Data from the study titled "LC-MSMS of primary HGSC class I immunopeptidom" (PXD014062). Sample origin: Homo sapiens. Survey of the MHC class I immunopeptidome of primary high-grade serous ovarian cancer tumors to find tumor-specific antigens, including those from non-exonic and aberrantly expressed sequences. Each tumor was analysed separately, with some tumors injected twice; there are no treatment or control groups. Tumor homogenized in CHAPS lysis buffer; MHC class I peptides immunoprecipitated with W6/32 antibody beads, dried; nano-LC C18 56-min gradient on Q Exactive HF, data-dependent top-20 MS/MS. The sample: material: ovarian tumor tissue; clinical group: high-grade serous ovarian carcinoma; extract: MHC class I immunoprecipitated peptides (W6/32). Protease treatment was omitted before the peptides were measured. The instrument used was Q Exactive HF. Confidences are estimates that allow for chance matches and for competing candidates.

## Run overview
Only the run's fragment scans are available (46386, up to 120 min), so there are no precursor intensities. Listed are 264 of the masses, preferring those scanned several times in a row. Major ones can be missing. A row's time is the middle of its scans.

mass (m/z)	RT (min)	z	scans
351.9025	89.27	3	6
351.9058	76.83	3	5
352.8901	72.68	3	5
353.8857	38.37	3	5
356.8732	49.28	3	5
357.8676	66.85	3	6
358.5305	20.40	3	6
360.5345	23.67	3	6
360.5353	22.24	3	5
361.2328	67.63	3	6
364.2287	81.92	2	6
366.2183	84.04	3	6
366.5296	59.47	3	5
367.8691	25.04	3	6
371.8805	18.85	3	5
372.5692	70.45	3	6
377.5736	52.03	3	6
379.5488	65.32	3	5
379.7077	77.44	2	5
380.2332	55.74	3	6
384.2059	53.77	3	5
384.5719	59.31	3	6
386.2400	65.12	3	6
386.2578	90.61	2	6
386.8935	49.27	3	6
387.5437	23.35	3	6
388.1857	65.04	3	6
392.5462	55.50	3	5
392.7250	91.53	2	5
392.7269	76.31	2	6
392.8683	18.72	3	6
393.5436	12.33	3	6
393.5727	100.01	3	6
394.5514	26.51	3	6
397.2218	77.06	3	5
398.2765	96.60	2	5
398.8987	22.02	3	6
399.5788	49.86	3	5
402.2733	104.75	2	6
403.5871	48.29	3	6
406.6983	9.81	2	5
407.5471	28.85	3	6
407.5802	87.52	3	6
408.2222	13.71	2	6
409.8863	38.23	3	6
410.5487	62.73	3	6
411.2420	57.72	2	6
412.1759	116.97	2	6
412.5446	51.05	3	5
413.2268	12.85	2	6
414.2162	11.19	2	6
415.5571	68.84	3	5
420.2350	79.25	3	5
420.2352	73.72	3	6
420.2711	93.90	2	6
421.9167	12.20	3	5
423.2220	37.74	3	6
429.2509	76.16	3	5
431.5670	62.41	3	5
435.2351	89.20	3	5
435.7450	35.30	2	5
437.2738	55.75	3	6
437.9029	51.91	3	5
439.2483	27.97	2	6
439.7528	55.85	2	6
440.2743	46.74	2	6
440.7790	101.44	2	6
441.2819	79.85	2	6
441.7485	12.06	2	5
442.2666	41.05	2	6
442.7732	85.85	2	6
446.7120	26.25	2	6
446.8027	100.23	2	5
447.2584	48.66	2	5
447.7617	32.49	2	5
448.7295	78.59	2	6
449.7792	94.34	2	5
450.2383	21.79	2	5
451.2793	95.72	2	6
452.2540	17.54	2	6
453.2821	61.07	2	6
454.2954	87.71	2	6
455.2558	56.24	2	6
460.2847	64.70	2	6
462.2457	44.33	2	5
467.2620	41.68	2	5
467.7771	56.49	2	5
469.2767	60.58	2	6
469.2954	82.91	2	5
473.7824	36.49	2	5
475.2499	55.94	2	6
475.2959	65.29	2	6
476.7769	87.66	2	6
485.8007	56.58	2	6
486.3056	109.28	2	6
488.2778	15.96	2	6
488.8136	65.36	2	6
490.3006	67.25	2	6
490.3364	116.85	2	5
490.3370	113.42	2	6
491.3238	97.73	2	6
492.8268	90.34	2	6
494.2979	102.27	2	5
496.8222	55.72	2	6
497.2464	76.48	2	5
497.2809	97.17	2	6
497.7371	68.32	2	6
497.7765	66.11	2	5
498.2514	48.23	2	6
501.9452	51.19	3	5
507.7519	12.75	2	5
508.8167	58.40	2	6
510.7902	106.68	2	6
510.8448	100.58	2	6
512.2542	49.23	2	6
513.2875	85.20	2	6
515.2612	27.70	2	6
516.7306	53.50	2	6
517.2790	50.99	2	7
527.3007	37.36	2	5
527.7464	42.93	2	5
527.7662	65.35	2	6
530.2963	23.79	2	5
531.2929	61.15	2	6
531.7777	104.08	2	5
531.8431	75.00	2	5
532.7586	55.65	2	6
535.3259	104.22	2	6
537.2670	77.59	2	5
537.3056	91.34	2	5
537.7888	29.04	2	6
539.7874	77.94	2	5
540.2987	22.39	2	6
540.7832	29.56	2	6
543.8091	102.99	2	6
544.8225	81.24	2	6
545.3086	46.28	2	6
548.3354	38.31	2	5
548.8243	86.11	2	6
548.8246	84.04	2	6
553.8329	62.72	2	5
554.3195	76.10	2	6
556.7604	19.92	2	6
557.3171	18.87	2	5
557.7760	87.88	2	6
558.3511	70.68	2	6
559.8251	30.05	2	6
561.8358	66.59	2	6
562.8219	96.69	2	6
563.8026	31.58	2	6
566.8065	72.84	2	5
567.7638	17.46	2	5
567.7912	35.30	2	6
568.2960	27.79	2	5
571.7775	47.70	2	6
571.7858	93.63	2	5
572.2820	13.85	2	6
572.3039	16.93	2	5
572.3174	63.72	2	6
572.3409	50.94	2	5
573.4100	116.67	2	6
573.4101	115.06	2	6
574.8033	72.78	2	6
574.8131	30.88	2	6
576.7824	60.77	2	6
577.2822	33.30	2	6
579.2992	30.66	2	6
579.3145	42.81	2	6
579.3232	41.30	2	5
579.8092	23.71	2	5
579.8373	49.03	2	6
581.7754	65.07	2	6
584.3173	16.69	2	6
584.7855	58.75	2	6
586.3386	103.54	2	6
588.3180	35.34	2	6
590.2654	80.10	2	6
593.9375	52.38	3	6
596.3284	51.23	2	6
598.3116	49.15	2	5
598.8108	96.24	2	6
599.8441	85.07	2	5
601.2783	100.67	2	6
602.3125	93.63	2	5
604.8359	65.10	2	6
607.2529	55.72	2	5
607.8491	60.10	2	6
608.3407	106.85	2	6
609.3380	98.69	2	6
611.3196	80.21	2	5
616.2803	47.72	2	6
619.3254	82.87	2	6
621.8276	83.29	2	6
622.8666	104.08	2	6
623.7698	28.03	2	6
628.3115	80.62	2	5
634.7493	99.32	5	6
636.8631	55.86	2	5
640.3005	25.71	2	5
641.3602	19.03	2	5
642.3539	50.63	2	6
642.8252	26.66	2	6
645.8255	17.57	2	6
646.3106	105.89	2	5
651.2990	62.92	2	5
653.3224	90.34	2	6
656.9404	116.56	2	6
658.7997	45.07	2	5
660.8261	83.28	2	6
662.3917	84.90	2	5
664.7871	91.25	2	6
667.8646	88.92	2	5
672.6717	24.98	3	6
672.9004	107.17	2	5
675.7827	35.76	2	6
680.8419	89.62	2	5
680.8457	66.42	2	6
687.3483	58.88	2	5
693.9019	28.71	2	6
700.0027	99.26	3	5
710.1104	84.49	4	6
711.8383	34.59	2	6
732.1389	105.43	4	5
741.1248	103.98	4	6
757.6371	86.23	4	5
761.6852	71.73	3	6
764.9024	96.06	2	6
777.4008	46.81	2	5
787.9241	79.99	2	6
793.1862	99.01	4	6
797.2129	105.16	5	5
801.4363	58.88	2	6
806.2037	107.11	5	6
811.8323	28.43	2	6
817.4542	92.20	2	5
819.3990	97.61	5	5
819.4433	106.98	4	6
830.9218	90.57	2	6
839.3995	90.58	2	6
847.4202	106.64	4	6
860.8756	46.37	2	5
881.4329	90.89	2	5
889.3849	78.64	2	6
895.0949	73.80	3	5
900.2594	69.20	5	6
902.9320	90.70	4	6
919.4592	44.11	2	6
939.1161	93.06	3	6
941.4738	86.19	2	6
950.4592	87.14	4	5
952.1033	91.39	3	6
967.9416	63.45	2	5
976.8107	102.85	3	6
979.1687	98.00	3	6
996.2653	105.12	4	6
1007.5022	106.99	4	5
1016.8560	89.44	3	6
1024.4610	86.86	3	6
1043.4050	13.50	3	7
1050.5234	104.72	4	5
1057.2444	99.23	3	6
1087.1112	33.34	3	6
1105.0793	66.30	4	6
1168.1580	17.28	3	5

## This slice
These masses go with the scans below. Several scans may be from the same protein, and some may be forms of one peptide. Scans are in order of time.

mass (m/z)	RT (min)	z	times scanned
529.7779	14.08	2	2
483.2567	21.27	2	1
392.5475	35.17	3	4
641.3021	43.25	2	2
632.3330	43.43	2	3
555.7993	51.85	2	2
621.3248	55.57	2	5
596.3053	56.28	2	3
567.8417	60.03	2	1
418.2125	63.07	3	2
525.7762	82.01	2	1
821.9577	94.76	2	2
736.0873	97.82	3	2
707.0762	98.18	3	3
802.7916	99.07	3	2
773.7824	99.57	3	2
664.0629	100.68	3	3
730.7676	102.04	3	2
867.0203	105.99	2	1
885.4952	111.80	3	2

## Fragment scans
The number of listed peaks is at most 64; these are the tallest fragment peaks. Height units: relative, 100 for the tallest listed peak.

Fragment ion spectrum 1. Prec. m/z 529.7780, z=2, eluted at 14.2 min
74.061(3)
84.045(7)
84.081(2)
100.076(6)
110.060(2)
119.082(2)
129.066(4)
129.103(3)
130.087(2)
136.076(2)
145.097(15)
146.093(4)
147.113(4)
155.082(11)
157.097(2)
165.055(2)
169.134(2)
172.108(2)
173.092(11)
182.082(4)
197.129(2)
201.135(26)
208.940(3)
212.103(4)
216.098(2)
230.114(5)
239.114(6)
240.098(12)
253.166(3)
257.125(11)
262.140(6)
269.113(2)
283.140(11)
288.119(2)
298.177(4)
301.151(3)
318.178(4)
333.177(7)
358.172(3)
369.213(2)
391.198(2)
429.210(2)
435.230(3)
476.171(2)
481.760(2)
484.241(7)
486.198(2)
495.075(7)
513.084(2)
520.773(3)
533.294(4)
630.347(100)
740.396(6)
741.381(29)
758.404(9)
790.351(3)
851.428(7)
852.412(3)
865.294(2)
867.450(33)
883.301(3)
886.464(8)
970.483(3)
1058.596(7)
Leading candidate: ATQQPVTADK
Est. probability: 99%
Other candidates: -
Protein: WW domain-containing adapter protein with coiled-coil (WAC, Q9BTA9)
What each peak is: y1 147.113; y2 262.140; y3 333.177; y5 533.294; y6 630.347; y7 758.404; y8 886.464; b2 173.092; b3 301.151; b4 429.210; y1-H2O 129.103; y1-NH3 130.087; y7-H2O 740.396; y7-NH3 741.381; y9-NH3 970.483; b2-H2O 155.082; b3-H2O 283.140; a2 145.097; p-H2O^2 520.773; int PV-CO 169.134; int PV 197.129; int TQ-H2O 212.103; int TQ 230.114; int QQ 257.125; int TAD 288.119; int PVT 298.177; int TQQ 358.172; int PVTA 369.213; int PVTAD 484.241; immonium T 74.061; immonium Q-NH3 84.045; immonium K-NH3 84.081

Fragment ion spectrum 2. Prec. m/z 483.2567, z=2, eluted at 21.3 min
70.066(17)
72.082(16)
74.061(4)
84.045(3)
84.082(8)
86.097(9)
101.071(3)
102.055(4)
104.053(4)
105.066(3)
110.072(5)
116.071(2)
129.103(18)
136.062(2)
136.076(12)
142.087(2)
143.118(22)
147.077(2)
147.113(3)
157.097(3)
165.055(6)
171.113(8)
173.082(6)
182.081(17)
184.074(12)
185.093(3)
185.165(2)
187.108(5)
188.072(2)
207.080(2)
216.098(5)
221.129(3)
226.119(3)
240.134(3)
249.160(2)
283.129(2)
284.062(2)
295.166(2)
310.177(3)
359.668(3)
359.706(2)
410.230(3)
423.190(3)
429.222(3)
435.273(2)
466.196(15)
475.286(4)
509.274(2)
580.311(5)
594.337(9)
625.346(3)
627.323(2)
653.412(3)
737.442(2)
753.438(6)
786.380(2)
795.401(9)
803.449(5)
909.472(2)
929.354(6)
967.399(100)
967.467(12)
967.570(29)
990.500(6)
Leading candidate: AVSQAAQKY
Est. probability: 99%
Other candidates: -
Protein: Amyloid-beta A4 precursor protein-binding family B member 3 (APBB3, O95704)
What each peak is: y1 182.081; y2 310.177; y4 509.274; y5 580.311; y7 795.401; b2 171.113; b3-H2O 240.134; a2 143.118; immonium V 72.082; immonium Q-NH3 84.045; immonium K-NH3 84.082; immonium Q 101.071; immonium Y 136.076

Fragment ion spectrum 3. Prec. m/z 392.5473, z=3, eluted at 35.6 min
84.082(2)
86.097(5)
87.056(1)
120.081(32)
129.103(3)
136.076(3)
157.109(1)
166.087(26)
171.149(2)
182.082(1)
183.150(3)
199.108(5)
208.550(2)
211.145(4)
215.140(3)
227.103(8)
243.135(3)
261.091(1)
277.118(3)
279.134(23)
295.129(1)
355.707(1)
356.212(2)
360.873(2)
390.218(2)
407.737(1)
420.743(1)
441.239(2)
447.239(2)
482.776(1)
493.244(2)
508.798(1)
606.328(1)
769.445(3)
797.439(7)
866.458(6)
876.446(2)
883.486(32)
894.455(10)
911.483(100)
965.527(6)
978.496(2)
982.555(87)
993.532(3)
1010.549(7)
Leading candidate: RPQRATSNVF
Est. probability: 90%
Other candidates: -
Protein: Myosin regulatory light polypeptide 9 (MYL9, P24844) (or a close relative)
What each peak is: y1 166.087; b6^2 355.707; b7 797.439; b8 911.483; b9 1010.549; b7-H2O^2 390.218; b8-NH3 894.455; b8-H2O^2 447.239; b9-NH3 993.532; a7 769.445; a8 883.486; a9 982.555; immonium N 87.056; immonium F 120.081

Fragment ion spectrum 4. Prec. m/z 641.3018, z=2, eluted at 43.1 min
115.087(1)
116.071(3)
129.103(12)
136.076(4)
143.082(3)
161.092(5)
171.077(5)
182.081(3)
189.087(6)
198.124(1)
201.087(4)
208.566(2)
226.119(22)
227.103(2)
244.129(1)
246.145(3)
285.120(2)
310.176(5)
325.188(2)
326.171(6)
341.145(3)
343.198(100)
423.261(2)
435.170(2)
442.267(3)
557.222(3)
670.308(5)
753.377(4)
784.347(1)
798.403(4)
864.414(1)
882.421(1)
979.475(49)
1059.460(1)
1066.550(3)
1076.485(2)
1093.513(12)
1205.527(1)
Leading candidate: STNPENSELKY
Est. probability: 99%
Other candidates: -
Protein: Transcription factor GATA-6 (GATA6, Q92908)
What each peak is: y1 182.081; y2 310.176; y3 423.261; y6 753.377; y7 882.421; y8 979.475; y9 1093.513; b2 189.087; y7-H2O 864.414; y9-NH3 1076.485; b2-H2O 171.077; b3-H2O 285.120; a2 161.092; int NPE 341.145; int PENSE 557.222; int PENSEL 670.308; immonium Y 136.076

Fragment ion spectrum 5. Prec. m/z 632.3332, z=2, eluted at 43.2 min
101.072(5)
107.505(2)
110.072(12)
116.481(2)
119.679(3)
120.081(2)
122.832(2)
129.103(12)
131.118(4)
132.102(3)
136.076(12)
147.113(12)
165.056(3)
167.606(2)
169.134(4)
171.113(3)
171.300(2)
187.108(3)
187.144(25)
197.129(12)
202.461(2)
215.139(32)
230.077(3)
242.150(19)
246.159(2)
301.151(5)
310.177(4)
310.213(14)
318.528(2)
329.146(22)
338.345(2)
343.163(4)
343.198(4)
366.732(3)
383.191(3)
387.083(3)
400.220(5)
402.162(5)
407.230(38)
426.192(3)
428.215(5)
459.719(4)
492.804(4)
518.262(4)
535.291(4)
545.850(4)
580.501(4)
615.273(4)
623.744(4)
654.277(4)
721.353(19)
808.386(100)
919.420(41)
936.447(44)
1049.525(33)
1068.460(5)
Leading candidate: LTIQSGEQPYK
Est. probability: 99%
Other candidates: -
Protein: NADH dehydrogenase [ubiquinone] iron-sulfur protein 5 (NDUFS5, O43920)
What each peak is: y1 147.113; y2 310.177; y3 407.230; y4 535.291; y6 721.353; y7 808.386; y8 936.447; y9 1049.525; b2 215.139; y1-H2O 129.103; y4-NH3 518.262; y8-NH3 919.420; y8-H2O^2 459.719; b2-H2O 197.129; b3-H2O 310.213; a2 187.144; int IQ 242.150; int TIQ 343.198; int QSGE 402.162; immonium Q 101.072; immonium Y 136.076

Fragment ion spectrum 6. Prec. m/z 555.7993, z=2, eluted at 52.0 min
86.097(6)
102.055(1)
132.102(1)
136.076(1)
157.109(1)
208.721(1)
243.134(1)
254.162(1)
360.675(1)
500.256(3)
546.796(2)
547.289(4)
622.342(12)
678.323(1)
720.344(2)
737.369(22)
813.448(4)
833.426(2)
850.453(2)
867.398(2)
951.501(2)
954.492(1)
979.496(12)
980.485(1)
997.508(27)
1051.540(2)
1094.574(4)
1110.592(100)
Leading candidate: RPRPDDLEI
Est. probability: 99%
Other candidates: -
Protein: Gap junction alpha-1 protein (GJA1, P17302)
What each peak is: y1 132.102; y8 954.492; b2 254.162; b5 622.342; b6 737.369; b7 850.453; b8 979.496; y2-H2O 243.134; b6-NH3 720.344; b6-NH3^2 360.675; b7-NH3 833.426; a8 951.501; p-H2O^2 546.796; p-NH3^2 547.289; p 1110.592; immonium L/I 86.097; immonium E 102.055

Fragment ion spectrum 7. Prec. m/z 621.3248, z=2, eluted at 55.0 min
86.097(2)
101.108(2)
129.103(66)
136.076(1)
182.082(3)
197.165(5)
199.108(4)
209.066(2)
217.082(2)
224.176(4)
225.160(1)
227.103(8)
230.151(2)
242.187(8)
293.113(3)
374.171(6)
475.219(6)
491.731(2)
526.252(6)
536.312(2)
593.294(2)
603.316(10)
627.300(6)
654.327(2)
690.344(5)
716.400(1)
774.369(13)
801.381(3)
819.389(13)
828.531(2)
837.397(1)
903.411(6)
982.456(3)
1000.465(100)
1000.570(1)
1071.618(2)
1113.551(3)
Leading candidate: KLPEFTKSEY
Est. probability: 99%
Other candidates: -
Protein: Kelch-like protein 24 (KLHL24, Q6TFL4)
What each peak is: y1 182.082; y4 526.252; y5 627.300; y6 774.369; y7 903.411; y8 1000.465; y9 1113.551; b2 242.187; b6 716.400; y2-H2O 293.113; y8-H2O 982.456; y8-H2O^2 491.731; b2-H2O 224.176; b2-NH3 225.160; a1 101.108; int PE-CO 199.108; int SE 217.082; int PE 227.103; int TK 230.151; int PEF 374.171; int PEFT 475.219; int PEFTK 603.316; int PEFTKS 690.344; immonium L/I 86.097; immonium Y 136.076

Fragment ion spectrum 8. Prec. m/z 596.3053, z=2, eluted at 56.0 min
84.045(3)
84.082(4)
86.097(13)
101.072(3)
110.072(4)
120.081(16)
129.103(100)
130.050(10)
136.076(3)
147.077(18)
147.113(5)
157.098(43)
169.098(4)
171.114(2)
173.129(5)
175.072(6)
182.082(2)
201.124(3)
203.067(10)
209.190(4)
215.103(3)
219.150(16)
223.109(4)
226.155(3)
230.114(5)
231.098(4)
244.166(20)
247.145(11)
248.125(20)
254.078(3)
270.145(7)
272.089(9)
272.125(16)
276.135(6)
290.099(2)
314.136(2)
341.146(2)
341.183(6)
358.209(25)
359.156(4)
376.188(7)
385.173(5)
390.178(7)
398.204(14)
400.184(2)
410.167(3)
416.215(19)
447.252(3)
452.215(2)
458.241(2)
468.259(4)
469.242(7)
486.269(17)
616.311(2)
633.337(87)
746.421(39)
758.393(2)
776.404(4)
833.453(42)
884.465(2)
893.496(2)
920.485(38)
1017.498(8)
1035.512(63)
Leading candidate: GVDSSIFQNPK
Est. probability: 99%
Other candidates: -
Protein: Activating signal cointegrator 1 complex subunit 1 (ASCC1, Q8N9N2)
What each peak is: y1 147.113; y2 244.166; y3 358.209; y4 486.269; y5 633.337; y6 746.421; y7 833.453; y8 920.485; y9 1035.512; b2 157.098; b3 272.125; b4 359.156; y2-H2O 226.155; y3-NH3 341.183; y4-H2O 468.259; y4-NH3 469.242; y5-NH3 616.311; y9-H2O 1017.498; b4-H2O 341.146; a2 129.103; int SS-CO 147.077; int SI-CO 173.129; int SS 175.072; int SI 201.124; int DS 203.067; int VD 215.103; int DSS-H2O 272.089; int FQ 276.135; int DSS 290.099; int FQN 390.178; immonium Q-NH3 84.045; immonium K-NH3 84.082; immonium L/I 86.097; immonium Q 101.072; immonium F 120.081

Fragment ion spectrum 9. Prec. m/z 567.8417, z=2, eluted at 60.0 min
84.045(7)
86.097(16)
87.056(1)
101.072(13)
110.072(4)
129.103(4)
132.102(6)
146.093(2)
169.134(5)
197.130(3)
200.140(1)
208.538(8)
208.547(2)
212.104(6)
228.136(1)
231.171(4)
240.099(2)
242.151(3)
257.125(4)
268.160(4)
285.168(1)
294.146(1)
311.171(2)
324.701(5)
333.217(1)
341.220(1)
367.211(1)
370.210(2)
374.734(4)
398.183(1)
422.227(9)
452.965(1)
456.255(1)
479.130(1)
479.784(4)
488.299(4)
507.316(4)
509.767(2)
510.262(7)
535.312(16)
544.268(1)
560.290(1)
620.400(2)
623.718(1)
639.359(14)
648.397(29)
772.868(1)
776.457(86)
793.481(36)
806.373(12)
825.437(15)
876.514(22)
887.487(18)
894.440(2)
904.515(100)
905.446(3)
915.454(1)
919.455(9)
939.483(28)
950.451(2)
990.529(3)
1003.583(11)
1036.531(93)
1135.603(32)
Leading candidate: RQHILQQVL
Est. probability: 99%
Other candidates: -
Protein: Sterile alpha motif domain-containing protein 12 (SAMD12, Q8N8I0)
What each peak is: y1 132.102; y2 231.171; b2 285.168; b3 422.227; b4 535.312; b4^2 268.160; b5 648.397; b5^2 324.701; b6 776.457; b7 904.515; b8 1003.583; y3-H2O 341.220; b7-NH3 887.487; a4 507.316; a5 620.400; a7 876.514; int QV-CO 200.140; int QV 228.136; int LQ 242.151; int QQ 257.125; int LQQ 370.210; immonium Q-NH3 84.045; immonium L/I 86.097; immonium Q 101.072; immonium H 110.072
Further peaks fit a co-eluting peptide: VPNWHRDLV (2+, m/z 568.30): b2 197.130; b3 311.171; y5 639.359; y6 825.437; b7 905.446; y7 939.483; y8 1036.531

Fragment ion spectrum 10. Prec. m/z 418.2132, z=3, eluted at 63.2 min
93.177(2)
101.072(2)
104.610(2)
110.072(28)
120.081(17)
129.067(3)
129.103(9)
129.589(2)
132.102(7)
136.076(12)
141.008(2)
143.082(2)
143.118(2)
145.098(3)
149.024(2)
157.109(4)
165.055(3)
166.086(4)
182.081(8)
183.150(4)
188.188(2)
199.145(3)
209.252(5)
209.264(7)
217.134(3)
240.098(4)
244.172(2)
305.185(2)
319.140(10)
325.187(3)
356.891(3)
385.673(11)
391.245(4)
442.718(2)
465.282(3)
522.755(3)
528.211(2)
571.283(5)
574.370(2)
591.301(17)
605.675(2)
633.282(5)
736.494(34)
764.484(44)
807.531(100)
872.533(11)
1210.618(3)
Leading candidate: QQILHWQHY
Est. probability: 99%
Other candidates: -
Protein: Mediator of RNA polymerase II transcription subunit 31 (MED31, Q9Y3C7)
What each peak is: y1 182.081; y2 319.140; y4 633.282; y5^2 385.673; b2-NH3 240.098; b4-H2O 465.282; a1 101.072; immonium H 110.072; immonium Y 136.076

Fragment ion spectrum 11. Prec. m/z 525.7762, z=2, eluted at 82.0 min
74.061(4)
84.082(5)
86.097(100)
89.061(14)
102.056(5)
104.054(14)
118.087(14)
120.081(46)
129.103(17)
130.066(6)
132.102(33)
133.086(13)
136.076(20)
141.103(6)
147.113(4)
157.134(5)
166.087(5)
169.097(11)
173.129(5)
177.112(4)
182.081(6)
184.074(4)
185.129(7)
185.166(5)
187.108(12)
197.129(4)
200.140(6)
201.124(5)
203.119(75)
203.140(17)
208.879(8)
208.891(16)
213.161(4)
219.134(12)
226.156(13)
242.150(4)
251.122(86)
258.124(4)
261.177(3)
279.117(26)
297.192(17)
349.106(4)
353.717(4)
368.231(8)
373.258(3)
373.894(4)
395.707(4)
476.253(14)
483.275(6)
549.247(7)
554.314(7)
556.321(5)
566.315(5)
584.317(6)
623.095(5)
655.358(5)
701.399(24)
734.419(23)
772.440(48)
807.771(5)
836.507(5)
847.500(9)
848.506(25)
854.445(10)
Leading candidate: FMAPKAWTV
Est. probability: 98%
Other candidates: -
Protein: Bifunctional 3'-phosphoadenosine 5'-phosphosulfate synthase 1 (PAPSS1, O43252)
What each peak is: y1 118.087; y2 219.134; y4 476.253; y6 701.399; y7 772.440; b2 279.117; y2-H2O 201.124; a2 251.122; int APK 297.192; int APKA 368.231; int PKAW 483.275; immonium T 74.061; immonium K-NH3 84.082; immonium M 104.054; immonium F 120.081

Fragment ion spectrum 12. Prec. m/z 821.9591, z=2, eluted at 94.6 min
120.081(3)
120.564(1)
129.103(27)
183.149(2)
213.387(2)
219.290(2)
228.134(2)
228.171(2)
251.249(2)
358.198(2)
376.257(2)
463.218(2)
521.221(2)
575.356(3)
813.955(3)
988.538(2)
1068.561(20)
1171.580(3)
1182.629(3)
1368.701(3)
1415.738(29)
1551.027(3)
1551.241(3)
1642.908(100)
Leading candidate: KVSFLSALEEYTKK
Est. probability: 90%
Other candidates: -
Protein: Apolipoprotein A-I (APOA1, P02647)
What each peak is: y3 376.257; y9 1068.561; y12 1415.738; b2 228.171; b5 575.356; b12 1368.701; y1-H2O 129.103; p 1642.908; immonium F 120.081

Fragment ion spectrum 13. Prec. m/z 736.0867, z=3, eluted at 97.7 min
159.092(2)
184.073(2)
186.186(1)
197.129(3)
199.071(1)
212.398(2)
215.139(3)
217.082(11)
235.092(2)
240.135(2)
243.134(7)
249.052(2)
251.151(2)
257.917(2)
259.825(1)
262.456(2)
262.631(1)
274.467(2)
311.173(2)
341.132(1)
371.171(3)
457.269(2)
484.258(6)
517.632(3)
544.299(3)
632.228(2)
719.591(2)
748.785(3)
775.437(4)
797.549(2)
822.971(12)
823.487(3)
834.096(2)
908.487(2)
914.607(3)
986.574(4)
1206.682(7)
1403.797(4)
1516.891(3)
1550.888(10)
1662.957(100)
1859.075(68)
Leading candidate: EKAKPALEDLRQGLLPVLES
Est. probability: 90%
Other candidates: -
Protein: Apolipoprotein A-I (APOA1, P02647)
What each peak is: y2 235.092; y5 544.299; b4 457.269; b14^2 775.437; b15 1662.957; b17 1859.075; b18^2 986.574; y2-H2O 217.082; b2-H2O 240.135; b3-H2O 311.173; b15-H2O^2 822.971; int PV 197.129; int LE-CO 215.139; int LE 243.134

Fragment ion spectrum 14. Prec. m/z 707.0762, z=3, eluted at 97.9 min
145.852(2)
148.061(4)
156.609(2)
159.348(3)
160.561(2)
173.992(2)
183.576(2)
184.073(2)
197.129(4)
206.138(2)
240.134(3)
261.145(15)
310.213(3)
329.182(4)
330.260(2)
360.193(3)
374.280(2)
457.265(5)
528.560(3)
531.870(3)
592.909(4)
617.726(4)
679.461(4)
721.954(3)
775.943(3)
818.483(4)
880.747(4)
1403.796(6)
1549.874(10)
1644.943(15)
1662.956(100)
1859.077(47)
Relative to scan 13, this peptide measures about 87.03 Da lighter. Shared peaks include scan 13's b15 and b17. Shifted by that mass: scan 13's y2 to 148.061 (y1 here), y5 to 457.265 (y4 here).
Leading candidate: EKAKPALEDLRQGLLPVLE
Est. probability: 90%
Other candidates: -
Protein: Apolipoprotein A-I (APOA1, P02647)
What each peak is: y1 148.061; y2 261.145; y4 457.265; b3 329.182; b14 1549.874; b15 1662.956; b17 1859.077; b2-H2O 240.134; b15-H2O 1644.943; int PV 197.129; int LPV 310.213

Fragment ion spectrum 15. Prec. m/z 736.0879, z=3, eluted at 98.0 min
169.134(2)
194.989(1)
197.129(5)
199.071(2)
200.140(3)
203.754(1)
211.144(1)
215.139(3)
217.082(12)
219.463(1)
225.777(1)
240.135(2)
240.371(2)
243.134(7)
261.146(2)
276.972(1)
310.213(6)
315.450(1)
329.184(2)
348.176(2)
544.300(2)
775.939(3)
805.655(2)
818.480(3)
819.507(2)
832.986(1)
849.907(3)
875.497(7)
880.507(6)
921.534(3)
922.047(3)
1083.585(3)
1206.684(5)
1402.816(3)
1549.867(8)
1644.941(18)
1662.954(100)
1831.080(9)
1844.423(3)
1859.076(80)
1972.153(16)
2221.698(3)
The same precursor as scan 13 and at about the same time. The peaks in common include that scan's b15, b17 and y5.
Leading candidate: EKAKPALEDLRQGLLPVLES
Est. probability: 90%
Other candidates: -
Protein: Apolipoprotein A-I (APOA1, P02647)
What each peak is: y3 348.176; y5 544.300; y16^2 875.497; b3 329.184; b14 1549.867; b15 1662.954; b16^2 880.507; b17 1859.076; b18 1972.153; y2-H2O 217.082; b2-H2O 240.135; b15-H2O 1644.941; b17-NH3^2 921.534; a17 1831.080; int PV-CO 169.134; int PV 197.129; int KA 200.140; int LP 211.144; int LE-CO 215.139; int LE 243.134; int LPV 310.213

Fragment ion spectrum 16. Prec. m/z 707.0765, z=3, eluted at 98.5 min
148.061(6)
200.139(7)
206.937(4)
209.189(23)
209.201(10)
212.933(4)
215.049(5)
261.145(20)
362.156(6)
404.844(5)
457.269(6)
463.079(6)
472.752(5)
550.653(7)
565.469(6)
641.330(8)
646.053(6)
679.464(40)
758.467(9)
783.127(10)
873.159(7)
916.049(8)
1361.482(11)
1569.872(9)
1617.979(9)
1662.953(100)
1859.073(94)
The same precursor as scan 14. The peaks in common include that scan's b15, b17, y1 and y2.
Leading candidate: EKAKPALEDLRQGLLPVLE
Est. probability: 60%
Other candidates: other, 40%
Protein: Apolipoprotein A-I (APOA1, P02647), if the peptide is right
What each peak is: y1 148.061; y2 261.145; b4 457.269; b15 1662.953; b17 1859.073; int KA 200.139

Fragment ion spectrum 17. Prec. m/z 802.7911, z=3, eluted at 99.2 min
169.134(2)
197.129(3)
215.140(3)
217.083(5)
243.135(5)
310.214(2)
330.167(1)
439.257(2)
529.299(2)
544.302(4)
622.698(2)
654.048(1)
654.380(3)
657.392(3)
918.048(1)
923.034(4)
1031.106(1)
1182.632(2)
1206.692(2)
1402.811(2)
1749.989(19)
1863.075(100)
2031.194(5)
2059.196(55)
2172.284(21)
Relative to scan 15, the neutral mass is about 200.11 Da heavier. Shared peaks include scan 15's y5. Moved by the same mass: that scan's b3 to 529.299 (b5 here), b14 to 1749.989 (b16 here), b15 to 1863.075 (b17 here), b17 to 2059.196 (b19 here), b18 to 2172.284 (b20 here).
Leading candidate: LSEKAKPALEDLRQGLLPVLES
Est. probability: 90%
Other candidates: -
Protein: Apolipoprotein A-I (APOA1, P02647)
What each peak is: y5 544.302; b3 330.167; b5 529.299; b6 657.392; b11 1182.632; b16 1749.989; b17 1863.075; b19 2059.196; b20 2172.284; y2-H2O 217.083; b17-H2O^2 923.034; a19 2031.194; int PV-CO 169.134; int PV 197.129; int LE-CO 215.140; int LE 243.135; int LPV 310.214; int PVLE 439.257

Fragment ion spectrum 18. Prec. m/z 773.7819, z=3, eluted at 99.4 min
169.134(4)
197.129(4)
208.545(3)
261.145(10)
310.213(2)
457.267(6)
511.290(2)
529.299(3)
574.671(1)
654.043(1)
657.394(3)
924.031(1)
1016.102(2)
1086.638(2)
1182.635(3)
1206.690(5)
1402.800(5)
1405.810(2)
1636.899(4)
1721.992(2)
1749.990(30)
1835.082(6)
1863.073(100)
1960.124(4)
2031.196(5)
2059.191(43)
Compared with scan 17, the neutral mass is about 87.03 Da lighter. Shared peaks include that scan's b5, b6, b11, b16, b17 and b19. Shifted by that mass: scan 17's y5 to 457.267 (y4 here).
Leading candidate: LSEKAKPALEDLRQGLLPVLE
Est. probability: 90%
Other candidates: -
Protein: Apolipoprotein A-I (APOA1, P02647)
What each peak is: y2 261.145; y4 457.267; b5 529.299; b6 657.394; b11 1182.635; b15 1636.899; b16 1749.990; b17 1863.073; b18 1960.124; b19 2059.191; b20^2 1086.638; b5-H2O 511.290; a16 1721.992; a17 1835.082; a19 2031.196; int PV-CO 169.134; int PV 197.129; int LPV 310.213

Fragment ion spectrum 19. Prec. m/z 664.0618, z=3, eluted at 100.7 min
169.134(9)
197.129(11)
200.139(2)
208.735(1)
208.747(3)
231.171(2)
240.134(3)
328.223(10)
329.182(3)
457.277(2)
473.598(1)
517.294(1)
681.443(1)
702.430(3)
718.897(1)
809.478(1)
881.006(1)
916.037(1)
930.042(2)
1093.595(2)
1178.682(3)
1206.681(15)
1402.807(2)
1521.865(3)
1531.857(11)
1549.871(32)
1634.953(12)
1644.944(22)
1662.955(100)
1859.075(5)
Relative to scan 14, the neutral mass is about 129.04 Da lighter. Recurring here: that scan's b3, b14, b15 and b17. Moved by the same mass: scan 14's y4 to 328.223 (y3 here).
Leading candidate: EKAKPALEDLRQGLLPVL
Est. probability: 90%
Other candidates: -
Protein: Apolipoprotein A-I (APOA1, P02647)
What each peak is: y2 231.171; y3 328.223; b3 329.182; b4 457.277; b13^2 718.897; b14 1549.871; b15 1662.955; b17 1859.075; b17^2 930.042; b2-H2O 240.134; b14-H2O 1531.857; b15-H2O 1644.944; a15 1634.953; int PV-CO 169.134; int PV 197.129; int KA 200.139

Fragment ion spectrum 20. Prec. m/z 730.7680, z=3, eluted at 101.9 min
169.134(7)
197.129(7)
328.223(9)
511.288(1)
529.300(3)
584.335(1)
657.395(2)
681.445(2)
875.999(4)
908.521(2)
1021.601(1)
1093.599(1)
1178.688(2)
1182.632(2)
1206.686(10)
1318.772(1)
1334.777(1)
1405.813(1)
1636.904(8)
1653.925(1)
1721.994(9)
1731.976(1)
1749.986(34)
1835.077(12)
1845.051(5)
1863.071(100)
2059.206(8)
Against scan 18, the neutral mass is about 129.04 Da lighter. Recurring here: scan 18's b5, b6, b11, b15, b16, b17 and b19. Moved by the same mass: that scan's y4 to 328.223 (y3 here).
Leading candidate: LSEKAKPALEDLRQGLLPVL
Est. probability: 90%
Other candidates: -
Protein: Apolipoprotein A-I (APOA1, P02647)
What each peak is: y3 328.223; b5 529.300; b6 657.395; b11 1182.632; b15 1636.904; b16 1749.986; b17 1863.071; b19 2059.206; b5-H2O 511.288; b16-H2O 1731.976; b17-H2O 1845.051; a16 1721.994; a17 1835.077; int PV-CO 169.134; int PV 197.129

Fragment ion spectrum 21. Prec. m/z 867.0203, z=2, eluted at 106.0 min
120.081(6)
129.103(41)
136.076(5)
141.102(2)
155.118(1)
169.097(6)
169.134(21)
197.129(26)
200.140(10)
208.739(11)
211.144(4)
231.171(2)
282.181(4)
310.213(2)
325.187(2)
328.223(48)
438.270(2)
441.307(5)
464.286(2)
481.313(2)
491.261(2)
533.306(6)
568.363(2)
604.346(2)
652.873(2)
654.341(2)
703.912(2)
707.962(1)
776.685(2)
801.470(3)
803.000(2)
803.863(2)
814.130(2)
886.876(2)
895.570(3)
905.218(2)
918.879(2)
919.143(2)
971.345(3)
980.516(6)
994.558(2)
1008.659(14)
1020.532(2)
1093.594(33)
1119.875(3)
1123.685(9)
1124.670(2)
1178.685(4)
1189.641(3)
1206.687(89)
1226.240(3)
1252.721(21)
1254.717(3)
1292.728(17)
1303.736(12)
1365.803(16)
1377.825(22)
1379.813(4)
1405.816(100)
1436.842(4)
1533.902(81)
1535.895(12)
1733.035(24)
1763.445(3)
Relative to scan 19, this peptide measures about 257.14 Da lighter. The peaks in common include scan 19's y2 and y3. Shifted by that mass, divided by the ion's charge: scan 19's b4 to 200.140 (b2 here), b14 to 1292.728 (b12 here), b15 to 1405.816 (b13 here), b17^2 to 801.470 (b15^2 here).
Leading candidate: AKPALEDLRQGLLPVL
Est. probability: 98%
Other candidates: -
Protein: Apolipoprotein A-I (APOA1, P02647)
What each peak is: y2 231.171; y3 328.223; y4 441.307; y8 895.570; y9 1008.659; y10 1123.685; y11 1252.721; y12 1365.803; y13 1436.842; y14 1533.902; b2 200.140; b5 481.313; b9 994.558; b12 1292.728; b13 1405.816; b15^2 801.470; y3-H2O 310.213; b5-NH3 464.286; a13 1377.825; p 1733.035; int PA-CO 141.102; int PA 169.097; int PV-CO 169.134; int PV 197.129; int LP 211.144; int PAL 282.181

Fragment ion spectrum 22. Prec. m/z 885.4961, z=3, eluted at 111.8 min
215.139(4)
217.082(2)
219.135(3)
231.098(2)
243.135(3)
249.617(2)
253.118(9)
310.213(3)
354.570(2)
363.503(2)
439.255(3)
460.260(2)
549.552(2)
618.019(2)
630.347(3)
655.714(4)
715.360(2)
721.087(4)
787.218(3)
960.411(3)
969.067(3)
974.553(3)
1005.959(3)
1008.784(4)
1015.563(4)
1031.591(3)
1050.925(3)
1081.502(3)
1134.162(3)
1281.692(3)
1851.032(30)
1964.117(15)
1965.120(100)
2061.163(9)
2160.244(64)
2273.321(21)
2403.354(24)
Leading candidate: TLSEKAKPALEDLRQGLLPVLESF
Est. probability: 90%
Other candidates: -
Protein: Apolipoprotein A-I (APOA1, P02647)
What each peak is: y2 253.118; y9 974.553; b2 215.139; b6 630.347; b17 1851.032; b18 1964.117; b19 2061.163; b20 2160.244; b21 2273.321; int SE 217.082; int LE 243.135; int LPV 310.213; int PVLE 439.255

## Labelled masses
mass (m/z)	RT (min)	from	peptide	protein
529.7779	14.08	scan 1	ATQQPVTADK	WAC
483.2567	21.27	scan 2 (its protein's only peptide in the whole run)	AVSQAAQKY	APBB3 (rests on one peptide)
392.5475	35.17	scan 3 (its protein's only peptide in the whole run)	RPQRATSNVF	MYL9 (or a close relative) (rests on one peptide)
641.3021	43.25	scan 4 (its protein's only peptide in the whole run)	STNPENSELKY	GATA6 (rests on one peptide)
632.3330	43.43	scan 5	LTIQSGEQPYK	NDUFS5
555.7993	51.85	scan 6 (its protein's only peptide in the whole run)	RPRPDDLEI	GJA1 (rests on one peptide)
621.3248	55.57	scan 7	KLPEFTKSEY	KLHL24
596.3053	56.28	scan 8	GVDSSIFQNPK	ASCC1
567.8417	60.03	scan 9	RQHILQQVL	SAMD12
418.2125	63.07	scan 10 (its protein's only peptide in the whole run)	QQILHWQHY	MED31 (rests on one peptide)
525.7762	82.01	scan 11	FMAPKAWTV	PAPSS1
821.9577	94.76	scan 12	KVSFLSALEEYTKK	APOA1
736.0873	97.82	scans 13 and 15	EKAKPALEDLRQGLLPVLES	APOA1
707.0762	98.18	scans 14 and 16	EKAKPALEDLRQGLLPVLE	APOA1
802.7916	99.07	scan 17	LSEKAKPALEDLRQGLLPVLES	APOA1
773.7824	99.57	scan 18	LSEKAKPALEDLRQGLLPVLE	APOA1
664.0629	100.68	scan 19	EKAKPALEDLRQGLLPVL	APOA1
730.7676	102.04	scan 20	LSEKAKPALEDLRQGLLPVL	APOA1
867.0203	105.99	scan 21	AKPALEDLRQGLLPVL	APOA1
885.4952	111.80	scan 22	TLSEKAKPALEDLRQGLLPVLESF	APOA1

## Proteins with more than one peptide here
- Scans 12, 13, 14, 15, 17, 18, 19, 20, 21 and 22: 9 peptides of Apolipoprotein A-I (APOA1, P02647). These scans cover residues 226-263 of its 267 residues. Scan 16 may belong here too.